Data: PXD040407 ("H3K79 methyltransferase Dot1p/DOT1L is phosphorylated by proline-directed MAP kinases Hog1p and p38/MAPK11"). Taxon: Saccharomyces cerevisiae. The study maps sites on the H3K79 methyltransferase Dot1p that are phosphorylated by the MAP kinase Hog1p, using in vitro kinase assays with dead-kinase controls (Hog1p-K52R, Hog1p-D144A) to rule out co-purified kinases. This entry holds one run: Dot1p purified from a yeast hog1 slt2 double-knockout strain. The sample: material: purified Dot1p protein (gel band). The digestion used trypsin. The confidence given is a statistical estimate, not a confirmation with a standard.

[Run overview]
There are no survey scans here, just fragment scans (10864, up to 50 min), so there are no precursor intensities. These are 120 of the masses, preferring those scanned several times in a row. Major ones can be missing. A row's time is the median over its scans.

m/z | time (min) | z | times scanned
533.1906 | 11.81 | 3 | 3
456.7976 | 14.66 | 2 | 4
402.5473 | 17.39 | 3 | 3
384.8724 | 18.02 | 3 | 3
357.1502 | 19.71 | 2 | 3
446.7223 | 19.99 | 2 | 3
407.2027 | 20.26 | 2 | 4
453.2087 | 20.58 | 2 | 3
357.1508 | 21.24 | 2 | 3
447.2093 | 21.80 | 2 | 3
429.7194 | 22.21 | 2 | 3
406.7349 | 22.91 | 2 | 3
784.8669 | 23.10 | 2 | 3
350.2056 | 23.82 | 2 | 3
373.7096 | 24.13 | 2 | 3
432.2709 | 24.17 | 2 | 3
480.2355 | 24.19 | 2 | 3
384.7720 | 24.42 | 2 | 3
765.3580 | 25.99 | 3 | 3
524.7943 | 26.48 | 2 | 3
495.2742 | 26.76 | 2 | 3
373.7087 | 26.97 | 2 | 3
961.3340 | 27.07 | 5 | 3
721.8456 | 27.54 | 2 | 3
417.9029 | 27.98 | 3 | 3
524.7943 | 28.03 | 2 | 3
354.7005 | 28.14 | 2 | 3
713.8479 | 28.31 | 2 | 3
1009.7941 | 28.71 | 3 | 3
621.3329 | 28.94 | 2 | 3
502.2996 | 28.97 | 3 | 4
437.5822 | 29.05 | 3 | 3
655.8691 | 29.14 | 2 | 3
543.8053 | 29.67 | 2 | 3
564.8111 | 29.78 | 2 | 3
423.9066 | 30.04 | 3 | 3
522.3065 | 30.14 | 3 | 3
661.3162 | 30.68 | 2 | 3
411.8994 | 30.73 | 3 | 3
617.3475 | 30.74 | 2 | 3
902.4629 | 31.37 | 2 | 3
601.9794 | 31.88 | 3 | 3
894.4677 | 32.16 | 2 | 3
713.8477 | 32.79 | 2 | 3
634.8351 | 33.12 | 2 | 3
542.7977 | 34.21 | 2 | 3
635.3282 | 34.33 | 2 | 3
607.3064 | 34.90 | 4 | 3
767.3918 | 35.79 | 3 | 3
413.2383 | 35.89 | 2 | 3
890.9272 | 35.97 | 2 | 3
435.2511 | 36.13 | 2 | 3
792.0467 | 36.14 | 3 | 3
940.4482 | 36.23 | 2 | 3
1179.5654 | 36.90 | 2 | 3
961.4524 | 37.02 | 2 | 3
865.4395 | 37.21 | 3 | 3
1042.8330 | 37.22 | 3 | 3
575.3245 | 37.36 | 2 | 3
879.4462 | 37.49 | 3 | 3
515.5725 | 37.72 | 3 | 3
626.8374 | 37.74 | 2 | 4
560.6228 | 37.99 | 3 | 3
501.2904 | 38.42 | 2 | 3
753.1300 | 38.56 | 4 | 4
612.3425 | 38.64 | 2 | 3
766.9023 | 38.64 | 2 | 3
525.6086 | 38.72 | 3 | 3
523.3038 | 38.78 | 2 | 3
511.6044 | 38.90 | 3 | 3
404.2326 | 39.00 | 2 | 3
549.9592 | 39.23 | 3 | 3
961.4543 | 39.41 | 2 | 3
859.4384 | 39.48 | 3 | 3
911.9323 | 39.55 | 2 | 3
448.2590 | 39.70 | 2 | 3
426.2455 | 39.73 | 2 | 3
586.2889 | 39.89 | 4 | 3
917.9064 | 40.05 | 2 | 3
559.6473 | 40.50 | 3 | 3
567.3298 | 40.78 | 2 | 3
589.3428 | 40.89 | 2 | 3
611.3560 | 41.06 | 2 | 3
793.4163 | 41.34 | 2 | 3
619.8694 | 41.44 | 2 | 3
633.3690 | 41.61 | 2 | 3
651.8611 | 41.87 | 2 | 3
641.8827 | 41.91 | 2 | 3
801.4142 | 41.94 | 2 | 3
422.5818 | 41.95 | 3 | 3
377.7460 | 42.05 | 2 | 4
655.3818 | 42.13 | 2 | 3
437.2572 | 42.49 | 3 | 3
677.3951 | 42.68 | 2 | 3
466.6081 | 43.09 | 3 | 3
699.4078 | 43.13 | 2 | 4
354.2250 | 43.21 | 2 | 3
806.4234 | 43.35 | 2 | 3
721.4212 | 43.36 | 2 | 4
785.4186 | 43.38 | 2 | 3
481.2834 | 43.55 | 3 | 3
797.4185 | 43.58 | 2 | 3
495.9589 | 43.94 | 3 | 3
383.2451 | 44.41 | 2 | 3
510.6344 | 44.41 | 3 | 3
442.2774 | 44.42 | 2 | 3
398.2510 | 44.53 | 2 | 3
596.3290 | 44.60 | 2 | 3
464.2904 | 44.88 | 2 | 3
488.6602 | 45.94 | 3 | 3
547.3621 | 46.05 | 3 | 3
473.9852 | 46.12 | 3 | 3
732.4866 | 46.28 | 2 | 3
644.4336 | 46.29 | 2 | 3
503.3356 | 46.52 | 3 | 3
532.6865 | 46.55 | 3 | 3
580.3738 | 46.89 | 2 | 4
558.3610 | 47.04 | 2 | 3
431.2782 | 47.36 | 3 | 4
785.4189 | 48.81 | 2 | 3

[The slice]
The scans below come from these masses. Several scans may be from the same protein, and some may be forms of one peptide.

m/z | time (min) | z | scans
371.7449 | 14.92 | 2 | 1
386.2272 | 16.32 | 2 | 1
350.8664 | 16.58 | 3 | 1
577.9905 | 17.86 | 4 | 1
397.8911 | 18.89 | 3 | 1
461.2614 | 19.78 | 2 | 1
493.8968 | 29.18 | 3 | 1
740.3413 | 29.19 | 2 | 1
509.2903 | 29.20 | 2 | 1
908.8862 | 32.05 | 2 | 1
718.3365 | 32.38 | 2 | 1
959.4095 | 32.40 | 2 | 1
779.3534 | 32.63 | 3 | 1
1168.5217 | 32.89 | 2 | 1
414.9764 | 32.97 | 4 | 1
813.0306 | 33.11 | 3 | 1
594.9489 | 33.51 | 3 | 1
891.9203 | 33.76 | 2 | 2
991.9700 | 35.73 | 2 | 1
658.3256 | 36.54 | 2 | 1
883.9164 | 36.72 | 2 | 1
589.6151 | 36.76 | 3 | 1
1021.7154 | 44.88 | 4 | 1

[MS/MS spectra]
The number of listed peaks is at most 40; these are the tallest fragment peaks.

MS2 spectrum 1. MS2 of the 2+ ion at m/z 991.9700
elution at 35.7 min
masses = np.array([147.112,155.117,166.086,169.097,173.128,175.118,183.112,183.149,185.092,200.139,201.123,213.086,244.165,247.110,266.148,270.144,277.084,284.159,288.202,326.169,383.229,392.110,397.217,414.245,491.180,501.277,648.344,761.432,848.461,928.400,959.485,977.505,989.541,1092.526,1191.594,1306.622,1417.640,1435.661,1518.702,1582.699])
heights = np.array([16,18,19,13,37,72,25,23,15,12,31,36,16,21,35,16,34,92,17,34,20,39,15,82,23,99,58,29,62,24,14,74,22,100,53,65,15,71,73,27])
Annotated peaks: y10 1092.526, y5 501.277, b3-H2O 284.159, y4 414.245, y9 977.505, y14-CH4SO 1518.702, y1 175.118, y13 1435.661, y12 1306.622, y8 848.461, y6 648.344, y11 1191.594, internal M(ox)ED 392.110, a2 173.128, internal M(ox)E 277.084, b2 201.123, y7 761.432, y14 1582.699, b2-H2O 183.112, internal VM(ox)ED 491.180, internal VM(ox) 247.110, b4-H2O 383.229, internal SP 185.092, y4-NH3 397.217, y9-H2O 959.485, internal PA 169.097
Match: ISTVM(ox)EDVDESLFSPAAR
How sure: secure

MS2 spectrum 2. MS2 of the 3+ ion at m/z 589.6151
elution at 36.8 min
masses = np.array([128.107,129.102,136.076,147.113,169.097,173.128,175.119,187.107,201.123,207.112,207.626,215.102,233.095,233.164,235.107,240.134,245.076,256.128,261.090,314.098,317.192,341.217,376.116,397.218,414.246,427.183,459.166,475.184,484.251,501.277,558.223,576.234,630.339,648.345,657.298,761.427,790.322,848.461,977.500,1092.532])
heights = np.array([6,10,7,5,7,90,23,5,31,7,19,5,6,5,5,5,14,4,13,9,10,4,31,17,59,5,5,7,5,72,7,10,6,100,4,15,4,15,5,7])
Compared with scan 1, this peptide measures about 216.10 Da lighter. The peaks in common include scan 1's y1, y4, y5, y6, y7, y8, y9 and y10.
Annotated peaks: y6 648.345, a2 173.128, y5 501.277, y4 414.246, b2 201.123, internal MED 376.116, y1 175.119, y4++ 207.626, y4-NH3 397.218, y7 761.427, y8 848.461, internal ED 245.076, internal ME 261.090, b5 576.234, y3 317.192, internal PA 169.097, b5-H2O 558.223, internal FS-CO 207.112, y10 1092.532, internal VMED 475.184, internal ME-CO 233.095, y6-H2O 630.339, y9 977.500, internal PAA 240.134, internal DV-CO 187.107, internal FS 235.107, y5-NH3 484.251, internal DV 215.102, b7 790.322, internal SPA 256.128
Match: TVMEDVDESLFSPAAR
How sure: secure

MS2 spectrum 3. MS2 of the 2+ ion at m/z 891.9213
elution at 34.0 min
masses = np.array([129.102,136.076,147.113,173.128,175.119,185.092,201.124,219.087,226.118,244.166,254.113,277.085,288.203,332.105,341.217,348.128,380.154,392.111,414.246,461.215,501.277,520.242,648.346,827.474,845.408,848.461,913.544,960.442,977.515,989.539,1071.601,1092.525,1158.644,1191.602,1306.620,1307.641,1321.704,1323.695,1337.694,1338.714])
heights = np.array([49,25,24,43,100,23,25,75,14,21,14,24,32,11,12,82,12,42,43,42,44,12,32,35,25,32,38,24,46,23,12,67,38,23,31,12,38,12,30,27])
Against scan 2, this peptide measures about 16.00 Da heavier. Recurring here: that scan's b2, y1, y4, y5, y6, y8, y9 and y10.
Annotated peaks: y1 175.119, y10 1092.525, y9 977.515, y5 501.277, y4 414.246, a2 173.128, internal M(ox)ED 392.111, y8 848.461, y6 648.346, y12 1306.620, b2 201.124, y11 1191.602
Match: TVM(ox)EDVDESLFSPAAR
How sure: probable

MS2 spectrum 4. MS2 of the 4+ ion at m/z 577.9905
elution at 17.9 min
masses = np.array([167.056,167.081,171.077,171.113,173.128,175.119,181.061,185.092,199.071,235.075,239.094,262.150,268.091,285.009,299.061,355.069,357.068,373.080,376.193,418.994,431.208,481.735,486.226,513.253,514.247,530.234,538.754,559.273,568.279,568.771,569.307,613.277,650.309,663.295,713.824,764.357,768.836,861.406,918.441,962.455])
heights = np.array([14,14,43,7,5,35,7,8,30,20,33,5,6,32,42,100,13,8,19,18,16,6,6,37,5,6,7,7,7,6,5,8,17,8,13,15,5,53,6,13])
Annotated peaks: none made
Match: unassigned

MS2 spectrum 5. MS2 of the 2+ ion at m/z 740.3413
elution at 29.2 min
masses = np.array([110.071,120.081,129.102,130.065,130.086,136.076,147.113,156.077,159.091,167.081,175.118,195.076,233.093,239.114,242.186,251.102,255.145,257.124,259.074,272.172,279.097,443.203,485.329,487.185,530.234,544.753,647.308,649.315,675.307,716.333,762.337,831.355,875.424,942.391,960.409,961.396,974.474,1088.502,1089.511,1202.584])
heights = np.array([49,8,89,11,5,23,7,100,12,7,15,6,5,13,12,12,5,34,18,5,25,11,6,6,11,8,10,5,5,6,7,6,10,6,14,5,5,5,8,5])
Annotated peaks: y1 156.077, Imm-H 110.071, y2 257.124, b2 279.097, Imm-Y 136.076, y8 960.409, y2-H2O 239.114, Imm-W 159.091, internal LK 242.186, a2 251.102, y3 443.203, y4 530.234, y9++ 544.753, y6 716.333, y8-H2O 942.391, y7 831.355, y9 1088.502, b5 649.315
Match: YDLKEDSVSWTH
How sure: secure

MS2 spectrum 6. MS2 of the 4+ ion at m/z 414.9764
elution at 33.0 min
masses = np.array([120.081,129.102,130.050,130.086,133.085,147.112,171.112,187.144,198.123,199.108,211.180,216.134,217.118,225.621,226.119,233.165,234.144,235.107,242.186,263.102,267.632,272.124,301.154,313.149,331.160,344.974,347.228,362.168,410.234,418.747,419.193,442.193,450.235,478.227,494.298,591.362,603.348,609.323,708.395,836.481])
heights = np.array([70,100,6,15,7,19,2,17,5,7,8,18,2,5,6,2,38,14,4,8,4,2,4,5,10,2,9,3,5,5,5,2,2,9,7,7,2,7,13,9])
Annotated peaks: none made
Match: none found

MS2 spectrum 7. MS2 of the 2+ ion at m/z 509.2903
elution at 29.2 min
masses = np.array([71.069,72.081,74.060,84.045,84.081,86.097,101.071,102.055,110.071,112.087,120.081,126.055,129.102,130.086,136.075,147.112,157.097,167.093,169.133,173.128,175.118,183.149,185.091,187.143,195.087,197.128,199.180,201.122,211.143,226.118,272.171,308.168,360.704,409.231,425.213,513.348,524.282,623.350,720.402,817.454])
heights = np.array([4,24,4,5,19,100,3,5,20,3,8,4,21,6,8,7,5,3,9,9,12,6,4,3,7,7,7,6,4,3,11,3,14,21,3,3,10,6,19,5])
Annotated peaks: none made
Match: no confident match

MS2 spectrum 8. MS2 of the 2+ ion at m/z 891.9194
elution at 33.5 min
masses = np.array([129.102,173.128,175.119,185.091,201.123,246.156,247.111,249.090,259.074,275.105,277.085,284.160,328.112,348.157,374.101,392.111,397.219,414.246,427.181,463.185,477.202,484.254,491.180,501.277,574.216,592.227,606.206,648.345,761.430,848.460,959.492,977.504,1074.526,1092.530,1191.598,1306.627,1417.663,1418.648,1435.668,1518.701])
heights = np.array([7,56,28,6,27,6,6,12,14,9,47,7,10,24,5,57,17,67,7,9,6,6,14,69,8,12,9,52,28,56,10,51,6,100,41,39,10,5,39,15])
Same precursor as scan 3. The peaks in common include that scan's y4, y5, y6, y8, y9, y10, y11 and y12.
Annotated peaks: y10 1092.530, y5 501.277, y4 414.246, internal M(ox)ED 392.111, y8 848.460, a2 173.128, y6 648.345, y9 977.504, internal M(ox)E 277.085, y11 1191.598, y12 1306.627, y13 1435.668, y7 761.430, y1 175.119, b2 201.123, b3 348.157, y4-NH3 397.219, y14-CH4SO 1518.701, internal VM(ox)ED 491.180, internal M(ox)E-H2O 259.074, b5 592.227, internal M(ox)E-CO 249.090, y9-H2O 959.492, y13-H2O 1417.663, b5-H2O 574.216, b3-CH4SO 284.160, internal SP 185.091, y2 246.156, y5-NH3 484.254, internal VM(ox) 247.111, y10-H2O 1074.526, b4 477.202, y13-NH3 1418.648, internal M(ox)ED-H2O 374.101
Match: TVM(ox)EDVDESLFSPAAR
How sure: probable

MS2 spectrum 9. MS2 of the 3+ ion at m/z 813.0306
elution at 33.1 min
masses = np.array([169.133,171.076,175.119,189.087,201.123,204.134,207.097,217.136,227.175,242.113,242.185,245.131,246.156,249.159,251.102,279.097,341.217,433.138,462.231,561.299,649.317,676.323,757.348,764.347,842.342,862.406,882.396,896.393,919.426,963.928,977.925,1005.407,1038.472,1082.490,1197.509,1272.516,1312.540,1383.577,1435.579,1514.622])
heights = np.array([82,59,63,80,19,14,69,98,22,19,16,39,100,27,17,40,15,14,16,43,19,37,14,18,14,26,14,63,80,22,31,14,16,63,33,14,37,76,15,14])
Annotated peaks: y2-H2O 189.087, y2 207.097, b16++ 896.393, b2 279.097, b17++ 977.925, b5 649.317, b6 764.347, a2 251.102
Match: YDLKEDSVSWTHSGGEYYIST
How sure: probable

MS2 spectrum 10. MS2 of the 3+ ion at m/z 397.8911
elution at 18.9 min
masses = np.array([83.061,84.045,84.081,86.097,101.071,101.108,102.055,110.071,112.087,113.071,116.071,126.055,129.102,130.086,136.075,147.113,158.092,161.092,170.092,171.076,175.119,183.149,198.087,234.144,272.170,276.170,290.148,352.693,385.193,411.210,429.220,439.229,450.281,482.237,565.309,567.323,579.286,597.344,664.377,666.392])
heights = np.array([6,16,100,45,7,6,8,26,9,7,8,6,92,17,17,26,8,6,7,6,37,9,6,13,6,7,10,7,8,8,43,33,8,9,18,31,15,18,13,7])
Annotated peaks: Imm-K-NH3 84.081, b4 429.220, y1 175.119, y3 439.229, y4 567.323, Imm-Y 136.075, Imm-R-NH3 112.087, y1-NH3 158.092, b4-H2O 411.210, y5 666.392, Imm-K 101.108
Match: NRGTPVKYTR
How sure: secure

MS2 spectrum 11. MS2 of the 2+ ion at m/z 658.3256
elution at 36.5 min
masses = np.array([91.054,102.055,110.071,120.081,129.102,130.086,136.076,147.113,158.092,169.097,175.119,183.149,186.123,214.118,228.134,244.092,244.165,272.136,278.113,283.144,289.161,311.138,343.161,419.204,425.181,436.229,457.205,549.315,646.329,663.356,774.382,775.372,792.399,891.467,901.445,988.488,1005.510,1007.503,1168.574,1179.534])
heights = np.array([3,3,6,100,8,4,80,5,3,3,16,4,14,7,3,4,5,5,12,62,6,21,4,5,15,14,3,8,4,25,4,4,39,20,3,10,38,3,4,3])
Annotated peaks: Imm-F 120.081, Imm-Y 136.076, a2 283.144, y6 792.399, y8 1005.510, y5 663.356, b2 311.138, y7 891.467, y1 175.119, b3 425.181, internal NV-CO 186.123, y3 436.229, internal YN 278.113, y8-NH3 988.488, y4 549.315, internal NV 214.118, y2 289.161, y2-NH3 272.136, y3-NH3 419.204, y5-NH3 646.329, y6-NH3 775.372, y9 1168.574, internal NVE 343.161, internal EN 244.092, y6-H2O 774.382, y1-NH3 158.092, internal NVEN 457.205, internal NI 228.134, Imm-E 102.055
Match: FYNVENIFNR
How sure: secure

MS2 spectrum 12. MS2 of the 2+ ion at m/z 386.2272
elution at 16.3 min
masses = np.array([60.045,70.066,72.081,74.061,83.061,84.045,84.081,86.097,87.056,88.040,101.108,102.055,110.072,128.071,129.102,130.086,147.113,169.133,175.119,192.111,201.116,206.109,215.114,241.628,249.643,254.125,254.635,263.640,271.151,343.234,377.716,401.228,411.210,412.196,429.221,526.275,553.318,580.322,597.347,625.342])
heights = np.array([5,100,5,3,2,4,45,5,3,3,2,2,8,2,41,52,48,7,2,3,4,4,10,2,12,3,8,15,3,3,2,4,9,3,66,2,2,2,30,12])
Annotated peaks: Imm-P 70.066, b4 429.221, y1-NH3 130.086, y1 147.113, Imm-K-NH3 84.081, y1-H2O 129.102, a6 597.347, b5++ 263.640, b6 625.342, b4++ 215.114, b4-H2O 411.210, b5-H2O++ 254.635, Imm-V 72.081, a4 401.228, b4-H2O++ 206.109, b2 271.151, y3 343.234, b4-NH3 412.196, b2-NH3 254.125, a1 87.056, Imm-T 74.061, precursor-NH3++ 377.716, Imm-K 101.108, b5 526.275
Match: NRGTPVK
How sure: probable

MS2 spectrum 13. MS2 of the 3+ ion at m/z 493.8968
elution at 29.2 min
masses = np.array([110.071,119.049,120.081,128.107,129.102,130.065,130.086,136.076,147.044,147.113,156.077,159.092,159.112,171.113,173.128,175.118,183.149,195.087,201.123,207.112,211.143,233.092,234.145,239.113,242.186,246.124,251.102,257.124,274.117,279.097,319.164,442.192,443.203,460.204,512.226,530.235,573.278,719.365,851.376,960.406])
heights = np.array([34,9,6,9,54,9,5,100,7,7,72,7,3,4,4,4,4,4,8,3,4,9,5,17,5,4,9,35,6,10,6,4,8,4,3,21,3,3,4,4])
The same neutral mass as scan 5, at another charge and at about the same time. Shared peaks include scan 5's b2, y1, y2, y3, y4 and y8.
Annotated peaks: Imm-Y 136.076, y1 156.077, y2 257.124, Imm-H 110.071, y4 530.235, y2-H2O 239.113, b2 279.097, a2 251.102, y3 443.203, Imm-W 159.092, internal SW 274.117, internal LK 242.186, internal KEDS 460.204, b7 851.376, internal SW-CO 246.124, y8 960.406, y4-H2O 512.226
Match: YDLKEDSVSWTH
How sure: secure

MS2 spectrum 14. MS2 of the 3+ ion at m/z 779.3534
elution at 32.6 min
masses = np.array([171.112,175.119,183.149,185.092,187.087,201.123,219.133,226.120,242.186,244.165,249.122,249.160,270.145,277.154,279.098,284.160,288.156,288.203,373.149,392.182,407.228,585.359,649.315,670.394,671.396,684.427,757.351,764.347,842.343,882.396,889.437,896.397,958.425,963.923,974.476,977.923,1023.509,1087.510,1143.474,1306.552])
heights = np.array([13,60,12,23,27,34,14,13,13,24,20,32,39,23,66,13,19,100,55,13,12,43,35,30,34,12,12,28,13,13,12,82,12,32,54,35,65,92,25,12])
Against scan 9, this peptide measures about 101.03 Da lighter. Shared peaks include that scan's b2, b5, b6, b16++ and b17++.
Annotated peaks: b16++ 896.397, b2 279.098, b17++ 977.923, b5 649.315, y2-H2O 201.123, y17-H2O++ 963.923, b6 764.347, y2 219.133, b3 392.182
Match: YDLKEDSVSWTHSGGEYYIS
How sure: probable

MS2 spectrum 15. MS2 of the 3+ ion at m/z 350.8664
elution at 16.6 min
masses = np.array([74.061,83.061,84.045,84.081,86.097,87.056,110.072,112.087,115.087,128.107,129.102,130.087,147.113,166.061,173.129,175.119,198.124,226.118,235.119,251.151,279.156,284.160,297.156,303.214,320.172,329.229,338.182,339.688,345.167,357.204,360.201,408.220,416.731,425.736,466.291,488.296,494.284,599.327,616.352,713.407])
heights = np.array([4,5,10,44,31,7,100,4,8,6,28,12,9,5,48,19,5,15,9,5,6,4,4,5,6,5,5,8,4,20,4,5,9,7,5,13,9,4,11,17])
Annotated peaks: Imm-K-NH3 84.081, Imm-L/I 86.097, y1-H2O 129.102, b4 488.296, y1-NH3 130.087, Imm-E-H2O 84.045, y1 147.113, Imm-N 87.056, y1++ 74.061
Match: FLNLLSESK
How sure: outside chance

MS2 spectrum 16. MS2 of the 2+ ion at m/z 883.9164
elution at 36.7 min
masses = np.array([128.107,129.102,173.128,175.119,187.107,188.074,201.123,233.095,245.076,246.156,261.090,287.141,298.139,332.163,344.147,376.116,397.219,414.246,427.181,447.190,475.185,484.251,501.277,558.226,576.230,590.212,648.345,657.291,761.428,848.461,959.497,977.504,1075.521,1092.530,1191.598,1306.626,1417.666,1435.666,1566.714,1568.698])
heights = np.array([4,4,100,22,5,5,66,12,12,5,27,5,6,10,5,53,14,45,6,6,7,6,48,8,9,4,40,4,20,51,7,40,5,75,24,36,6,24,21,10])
Same neutral mass as scan 2, at another charge and at about the same time. Recurring here: that scan's y1, y4, y5, y6, y7, y8, y9 and y10.
Annotated peaks: a2 173.128, y10 1092.530, b2 201.123, internal MED 376.116, y8 848.461, y5 501.277, y4 414.246, y6 648.345, y9 977.504, y12 1306.626, internal ME 261.090, y13 1435.666, y11 1191.598, y1 175.119, y14 1566.714, y7 761.428, y4-NH3 397.219, internal ME-CO 233.095, internal ED 245.076, b3 332.163, b5 576.230, b5-H2O 558.226, internal VMED 475.185, y9-H2O 959.497, y5-NH3 484.251, y13-H2O 1417.666, y2 246.156, internal EDV 344.147, b6-H2O 657.291
Match: TVMEDVDESLFSPAAR
How sure: secure

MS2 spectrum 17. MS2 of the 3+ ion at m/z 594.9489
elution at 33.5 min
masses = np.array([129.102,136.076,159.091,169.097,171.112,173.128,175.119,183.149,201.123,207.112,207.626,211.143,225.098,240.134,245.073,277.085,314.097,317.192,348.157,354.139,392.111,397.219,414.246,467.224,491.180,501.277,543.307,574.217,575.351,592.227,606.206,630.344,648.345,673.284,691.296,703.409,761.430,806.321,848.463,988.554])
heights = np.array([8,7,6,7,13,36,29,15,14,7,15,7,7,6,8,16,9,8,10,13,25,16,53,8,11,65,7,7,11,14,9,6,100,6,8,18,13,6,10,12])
The same neutral mass as scan 8, at another charge and at about the same time. Recurring here: scan 8's b3, b5, y1, y4, y5, y6, y7 and y8.
Annotated peaks: y6 648.345, y5 501.277, y4 414.246, a2 173.128, y1 175.119, internal M(ox)ED 392.111, internal M(ox)E 277.085, y4-NH3 397.219, y4++ 207.626, b5 592.227, b2 201.123, y7 761.430, internal VM(ox)ED 491.180, y8 848.463, b3 348.157, y3 317.192, b6 691.296, b5-H2O 574.217, internal PA 169.097, b6-H2O 673.284, b7 806.321, internal PAA 240.134
Match: TVM(ox)EDVDESLFSPAAR
How sure: probable

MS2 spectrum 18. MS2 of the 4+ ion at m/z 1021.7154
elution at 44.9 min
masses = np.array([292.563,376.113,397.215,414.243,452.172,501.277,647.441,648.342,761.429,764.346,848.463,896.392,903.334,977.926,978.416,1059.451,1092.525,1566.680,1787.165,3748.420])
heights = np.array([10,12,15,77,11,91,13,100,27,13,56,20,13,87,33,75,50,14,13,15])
Against scan 9, this peptide measures about 1646.76 Da heavier. Recurring here: that scan's b6, b16++ and b17++.
Annotated peaks: y6 648.342, y5 501.277, b17++ 977.926, y4 414.243, b18++ 1059.451, y8 848.463, y10 1092.525, y7 761.429, b16++ 896.392, y4-NH3 397.215, y14 1566.680, b6 764.346
Match: YDLKEDSVSWTHSGGEYYISTVMEDVDESLFSPAAR
How sure: probable

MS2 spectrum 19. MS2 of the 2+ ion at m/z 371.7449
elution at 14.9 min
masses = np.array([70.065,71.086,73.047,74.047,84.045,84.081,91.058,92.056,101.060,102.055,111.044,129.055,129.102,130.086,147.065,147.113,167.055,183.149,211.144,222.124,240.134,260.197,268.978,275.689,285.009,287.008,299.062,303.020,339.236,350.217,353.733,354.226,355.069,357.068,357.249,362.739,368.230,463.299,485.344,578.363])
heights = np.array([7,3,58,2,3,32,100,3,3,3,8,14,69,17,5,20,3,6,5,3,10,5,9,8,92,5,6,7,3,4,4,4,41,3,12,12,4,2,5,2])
Annotated peaks: y1-H2O 129.102, Imm-K-NH3 84.081, y1 147.113, y1-NH3 130.086, precursor-H2O++ 362.739, Imm-P 70.065, b6-H2O 578.363
Match: KLLGPSK
How sure: uncertain

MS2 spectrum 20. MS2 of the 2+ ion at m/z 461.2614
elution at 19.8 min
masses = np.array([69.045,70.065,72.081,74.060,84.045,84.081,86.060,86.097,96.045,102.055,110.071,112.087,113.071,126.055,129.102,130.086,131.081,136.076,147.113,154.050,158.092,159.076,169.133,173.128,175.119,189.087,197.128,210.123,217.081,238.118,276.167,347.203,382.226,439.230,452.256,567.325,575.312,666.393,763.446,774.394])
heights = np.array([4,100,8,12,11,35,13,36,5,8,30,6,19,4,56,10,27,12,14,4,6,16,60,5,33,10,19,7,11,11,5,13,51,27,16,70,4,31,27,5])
Against scan 10, this peptide measures about 270.14 Da lighter. Shared peaks include that scan's y1, y3, y4 and y5. Moved by the same mass: scan 10's b4 to 159.076 (b2 here).
Annotated peaks: Imm-P 70.065, y4 567.325, internal PV-CO 169.133, y6++ 382.226, Imm-K-NH3 84.081, y1 175.119, y5 666.393, a2 131.081, y6 763.446, y3 439.230, internal PV 197.128, b2 159.076, precursor-H2O++ 452.256, Imm-T 74.060, Imm-Y 136.076, b3-H2O 238.118, Imm-V 72.081, y1-NH3 158.092, Imm-R-NH3 112.087, y2 276.167
Match: GTPVKYTR
How sure: secure

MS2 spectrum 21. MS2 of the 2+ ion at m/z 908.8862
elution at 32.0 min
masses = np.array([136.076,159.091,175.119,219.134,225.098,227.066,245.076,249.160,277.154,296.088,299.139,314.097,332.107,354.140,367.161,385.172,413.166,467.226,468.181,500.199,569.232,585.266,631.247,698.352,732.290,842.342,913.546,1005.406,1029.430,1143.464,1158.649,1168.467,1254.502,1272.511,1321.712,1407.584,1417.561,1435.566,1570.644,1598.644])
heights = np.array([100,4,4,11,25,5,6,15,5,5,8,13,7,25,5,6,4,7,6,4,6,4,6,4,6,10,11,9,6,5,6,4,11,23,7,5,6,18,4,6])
Annotated peaks: Imm-Y 136.076, internal HS 225.098, b12 1272.511, b13 1435.566, internal YI-CO 249.160, b3-H2O 314.097, b12-H2O 1254.502, y2 219.134, b3 332.107, b13-H2O 1417.561, b14 1598.644, b9 1029.430, b2 245.076, b2-H2O 227.066, internal YI 277.154, a13 1407.584, b11 1143.464, Imm-W 159.091, b4-H2O 413.166, b5-H2O 500.199, a14 1570.644
Match: EDSVSWTHSGGEYYIS
How sure: probable

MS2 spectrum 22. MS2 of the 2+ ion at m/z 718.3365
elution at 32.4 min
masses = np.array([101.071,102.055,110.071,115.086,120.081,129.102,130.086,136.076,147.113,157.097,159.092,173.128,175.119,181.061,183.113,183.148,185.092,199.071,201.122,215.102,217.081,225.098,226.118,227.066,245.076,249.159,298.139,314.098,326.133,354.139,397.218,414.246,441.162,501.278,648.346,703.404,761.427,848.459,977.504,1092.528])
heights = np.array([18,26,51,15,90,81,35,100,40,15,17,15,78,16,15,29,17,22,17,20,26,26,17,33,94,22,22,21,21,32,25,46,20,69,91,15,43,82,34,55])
Compared with scan 16, this peptide measures about 331.16 Da lighter. The peaks in common include that scan's y1, y4, y5, y6, y7, y8, y9 and y10. Moved by the same mass: scan 16's b5 to 245.076 (b2 here).
Annotated peaks: b2 245.076, y6 648.346, Imm-F 120.081, y8 848.459, y1 175.119, y5 501.278, y10 1092.528, y4 414.246, y7 761.427, y9 977.504, b2-H2O 227.066, a2 217.081, a1 102.055, y4-NH3 397.218, b3-H2O 326.133, internal DV 215.102, b4-H2O 441.162, internal SL 201.122, internal SP 185.092, internal SL-H2O 183.113, internal SL-CO 173.128, internal SP-CO 157.097
Match: EDVDESLFSPAAR
How sure: secure

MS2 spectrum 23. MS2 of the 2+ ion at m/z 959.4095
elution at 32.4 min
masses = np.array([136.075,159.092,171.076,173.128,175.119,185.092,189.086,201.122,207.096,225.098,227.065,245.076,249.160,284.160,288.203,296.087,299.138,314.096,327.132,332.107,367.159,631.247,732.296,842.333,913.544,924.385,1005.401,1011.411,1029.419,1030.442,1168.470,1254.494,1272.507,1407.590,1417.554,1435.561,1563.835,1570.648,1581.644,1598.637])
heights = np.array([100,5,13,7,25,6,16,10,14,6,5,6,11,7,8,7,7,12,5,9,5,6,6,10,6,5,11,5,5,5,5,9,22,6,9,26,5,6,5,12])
Against scan 21, this peptide measures about 101.05 Da heavier. Shared peaks include that scan's b2, b3, b9, b12, b13 and b14.
Annotated peaks: Imm-Y 136.075, b13 1435.561, b12 1272.507, y2-H2O 189.086, y2 207.096, b3-H2O 314.096, b14 1598.637, internal IS 201.122, b12-H2O 1254.494, b3 332.107, b13-H2O 1417.554, internal YY-CO 299.138, internal IS-CO 173.128, b2 245.076, internal HS 225.098, internal YY 327.132, Imm-W 159.092, b8-H2O 924.385, b2-H2O 227.065, b9-H2O 1011.411, b9 1029.419
Match: EDSVSWTHSGGEYYIST
How sure: probable

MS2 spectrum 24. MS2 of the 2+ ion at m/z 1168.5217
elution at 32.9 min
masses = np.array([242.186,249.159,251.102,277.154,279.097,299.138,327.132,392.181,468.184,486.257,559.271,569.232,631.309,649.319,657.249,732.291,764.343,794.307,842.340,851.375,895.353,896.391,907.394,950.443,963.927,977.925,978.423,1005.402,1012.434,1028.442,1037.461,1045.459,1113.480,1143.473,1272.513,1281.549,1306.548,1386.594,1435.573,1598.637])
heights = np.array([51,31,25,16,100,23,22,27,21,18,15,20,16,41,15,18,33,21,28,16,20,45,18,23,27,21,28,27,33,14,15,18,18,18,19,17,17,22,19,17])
The same neutral mass as scan 14, at another charge and at about the same time. The peaks in common include scan 14's b2, b3, b5, b6, b16++ and b17++.
Annotated peaks: b2 279.097, internal LK 242.186, b16++ 896.391, b5 649.319, y9 1012.434, b6 764.343, internal YI-CO 249.159, b17++ M+1 978.423, b3 392.181, y17-H2O++ 963.927, a2 251.102, b8 950.443, internal YY-CO 299.138, y12 1386.594, internal YY 327.132, b17++ 977.925, y10 1113.480, internal DLKE 486.257, y11-H2O 1281.549, b5-H2O 631.309, b7 851.375, internal YI 277.154
Match: YDLKEDSVSWTHSGGEYYIS
How sure: secure

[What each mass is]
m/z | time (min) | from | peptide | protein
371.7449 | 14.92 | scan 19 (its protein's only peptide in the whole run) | KLLGPSK (uncertain) | THI6, if the peptide is right (rests on one peptide)
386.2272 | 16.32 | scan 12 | NRGTPVK | DOT1
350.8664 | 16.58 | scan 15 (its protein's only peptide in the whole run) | FLNLLSESK (only a guess) | URB2, if the peptide is right (rests on one peptide)
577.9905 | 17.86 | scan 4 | unknown | -
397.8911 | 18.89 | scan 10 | NRGTPVKYTR | DOT1
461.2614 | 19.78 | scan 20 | GTPVKYTR | DOT1
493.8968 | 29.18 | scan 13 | YDLKEDSVSWTH | DOT1
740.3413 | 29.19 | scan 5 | YDLKEDSVSWTH | DOT1
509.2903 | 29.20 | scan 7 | unknown | -
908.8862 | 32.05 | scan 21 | EDSVSWTHSGGEYYIS | DOT1
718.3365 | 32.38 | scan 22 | EDVDESLFSPAAR | DOT1
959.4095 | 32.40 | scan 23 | EDSVSWTHSGGEYYIST | DOT1
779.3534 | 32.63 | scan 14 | YDLKEDSVSWTHSGGEYYIS | DOT1
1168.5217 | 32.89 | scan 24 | YDLKEDSVSWTHSGGEYYIS | DOT1
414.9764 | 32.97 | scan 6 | unknown | -
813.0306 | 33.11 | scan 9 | YDLKEDSVSWTHSGGEYYIST | DOT1
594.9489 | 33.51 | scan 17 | TVM(ox)EDVDESLFSPAAR | DOT1
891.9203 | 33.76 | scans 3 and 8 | TVM(ox)EDVDESLFSPAAR | DOT1
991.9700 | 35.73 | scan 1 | ISTVM(ox)EDVDESLFSPAAR | DOT1
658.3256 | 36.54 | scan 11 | FYNVENIFNR | DOT1
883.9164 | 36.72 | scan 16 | TVMEDVDESLFSPAAR | DOT1
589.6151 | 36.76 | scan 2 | TVMEDVDESLFSPAAR | DOT1
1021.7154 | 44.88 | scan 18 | YDLKEDSVSWTHSGGEYYISTVMEDVDESLFSPAAR | DOT1

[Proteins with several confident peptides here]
- Scans 1, 2, 3, 5, 8, 9, 10, 11, 12, 13, 14, 16, 17, 18, 20, 21, 22, 23 and 24: 13 peptides of Histone-lysine N-methyltransferase, H3 lysine-79 specific (DOT1, Q04089). These scans cover residues 519-528, 534-569 and 573-582 of its 582 residues.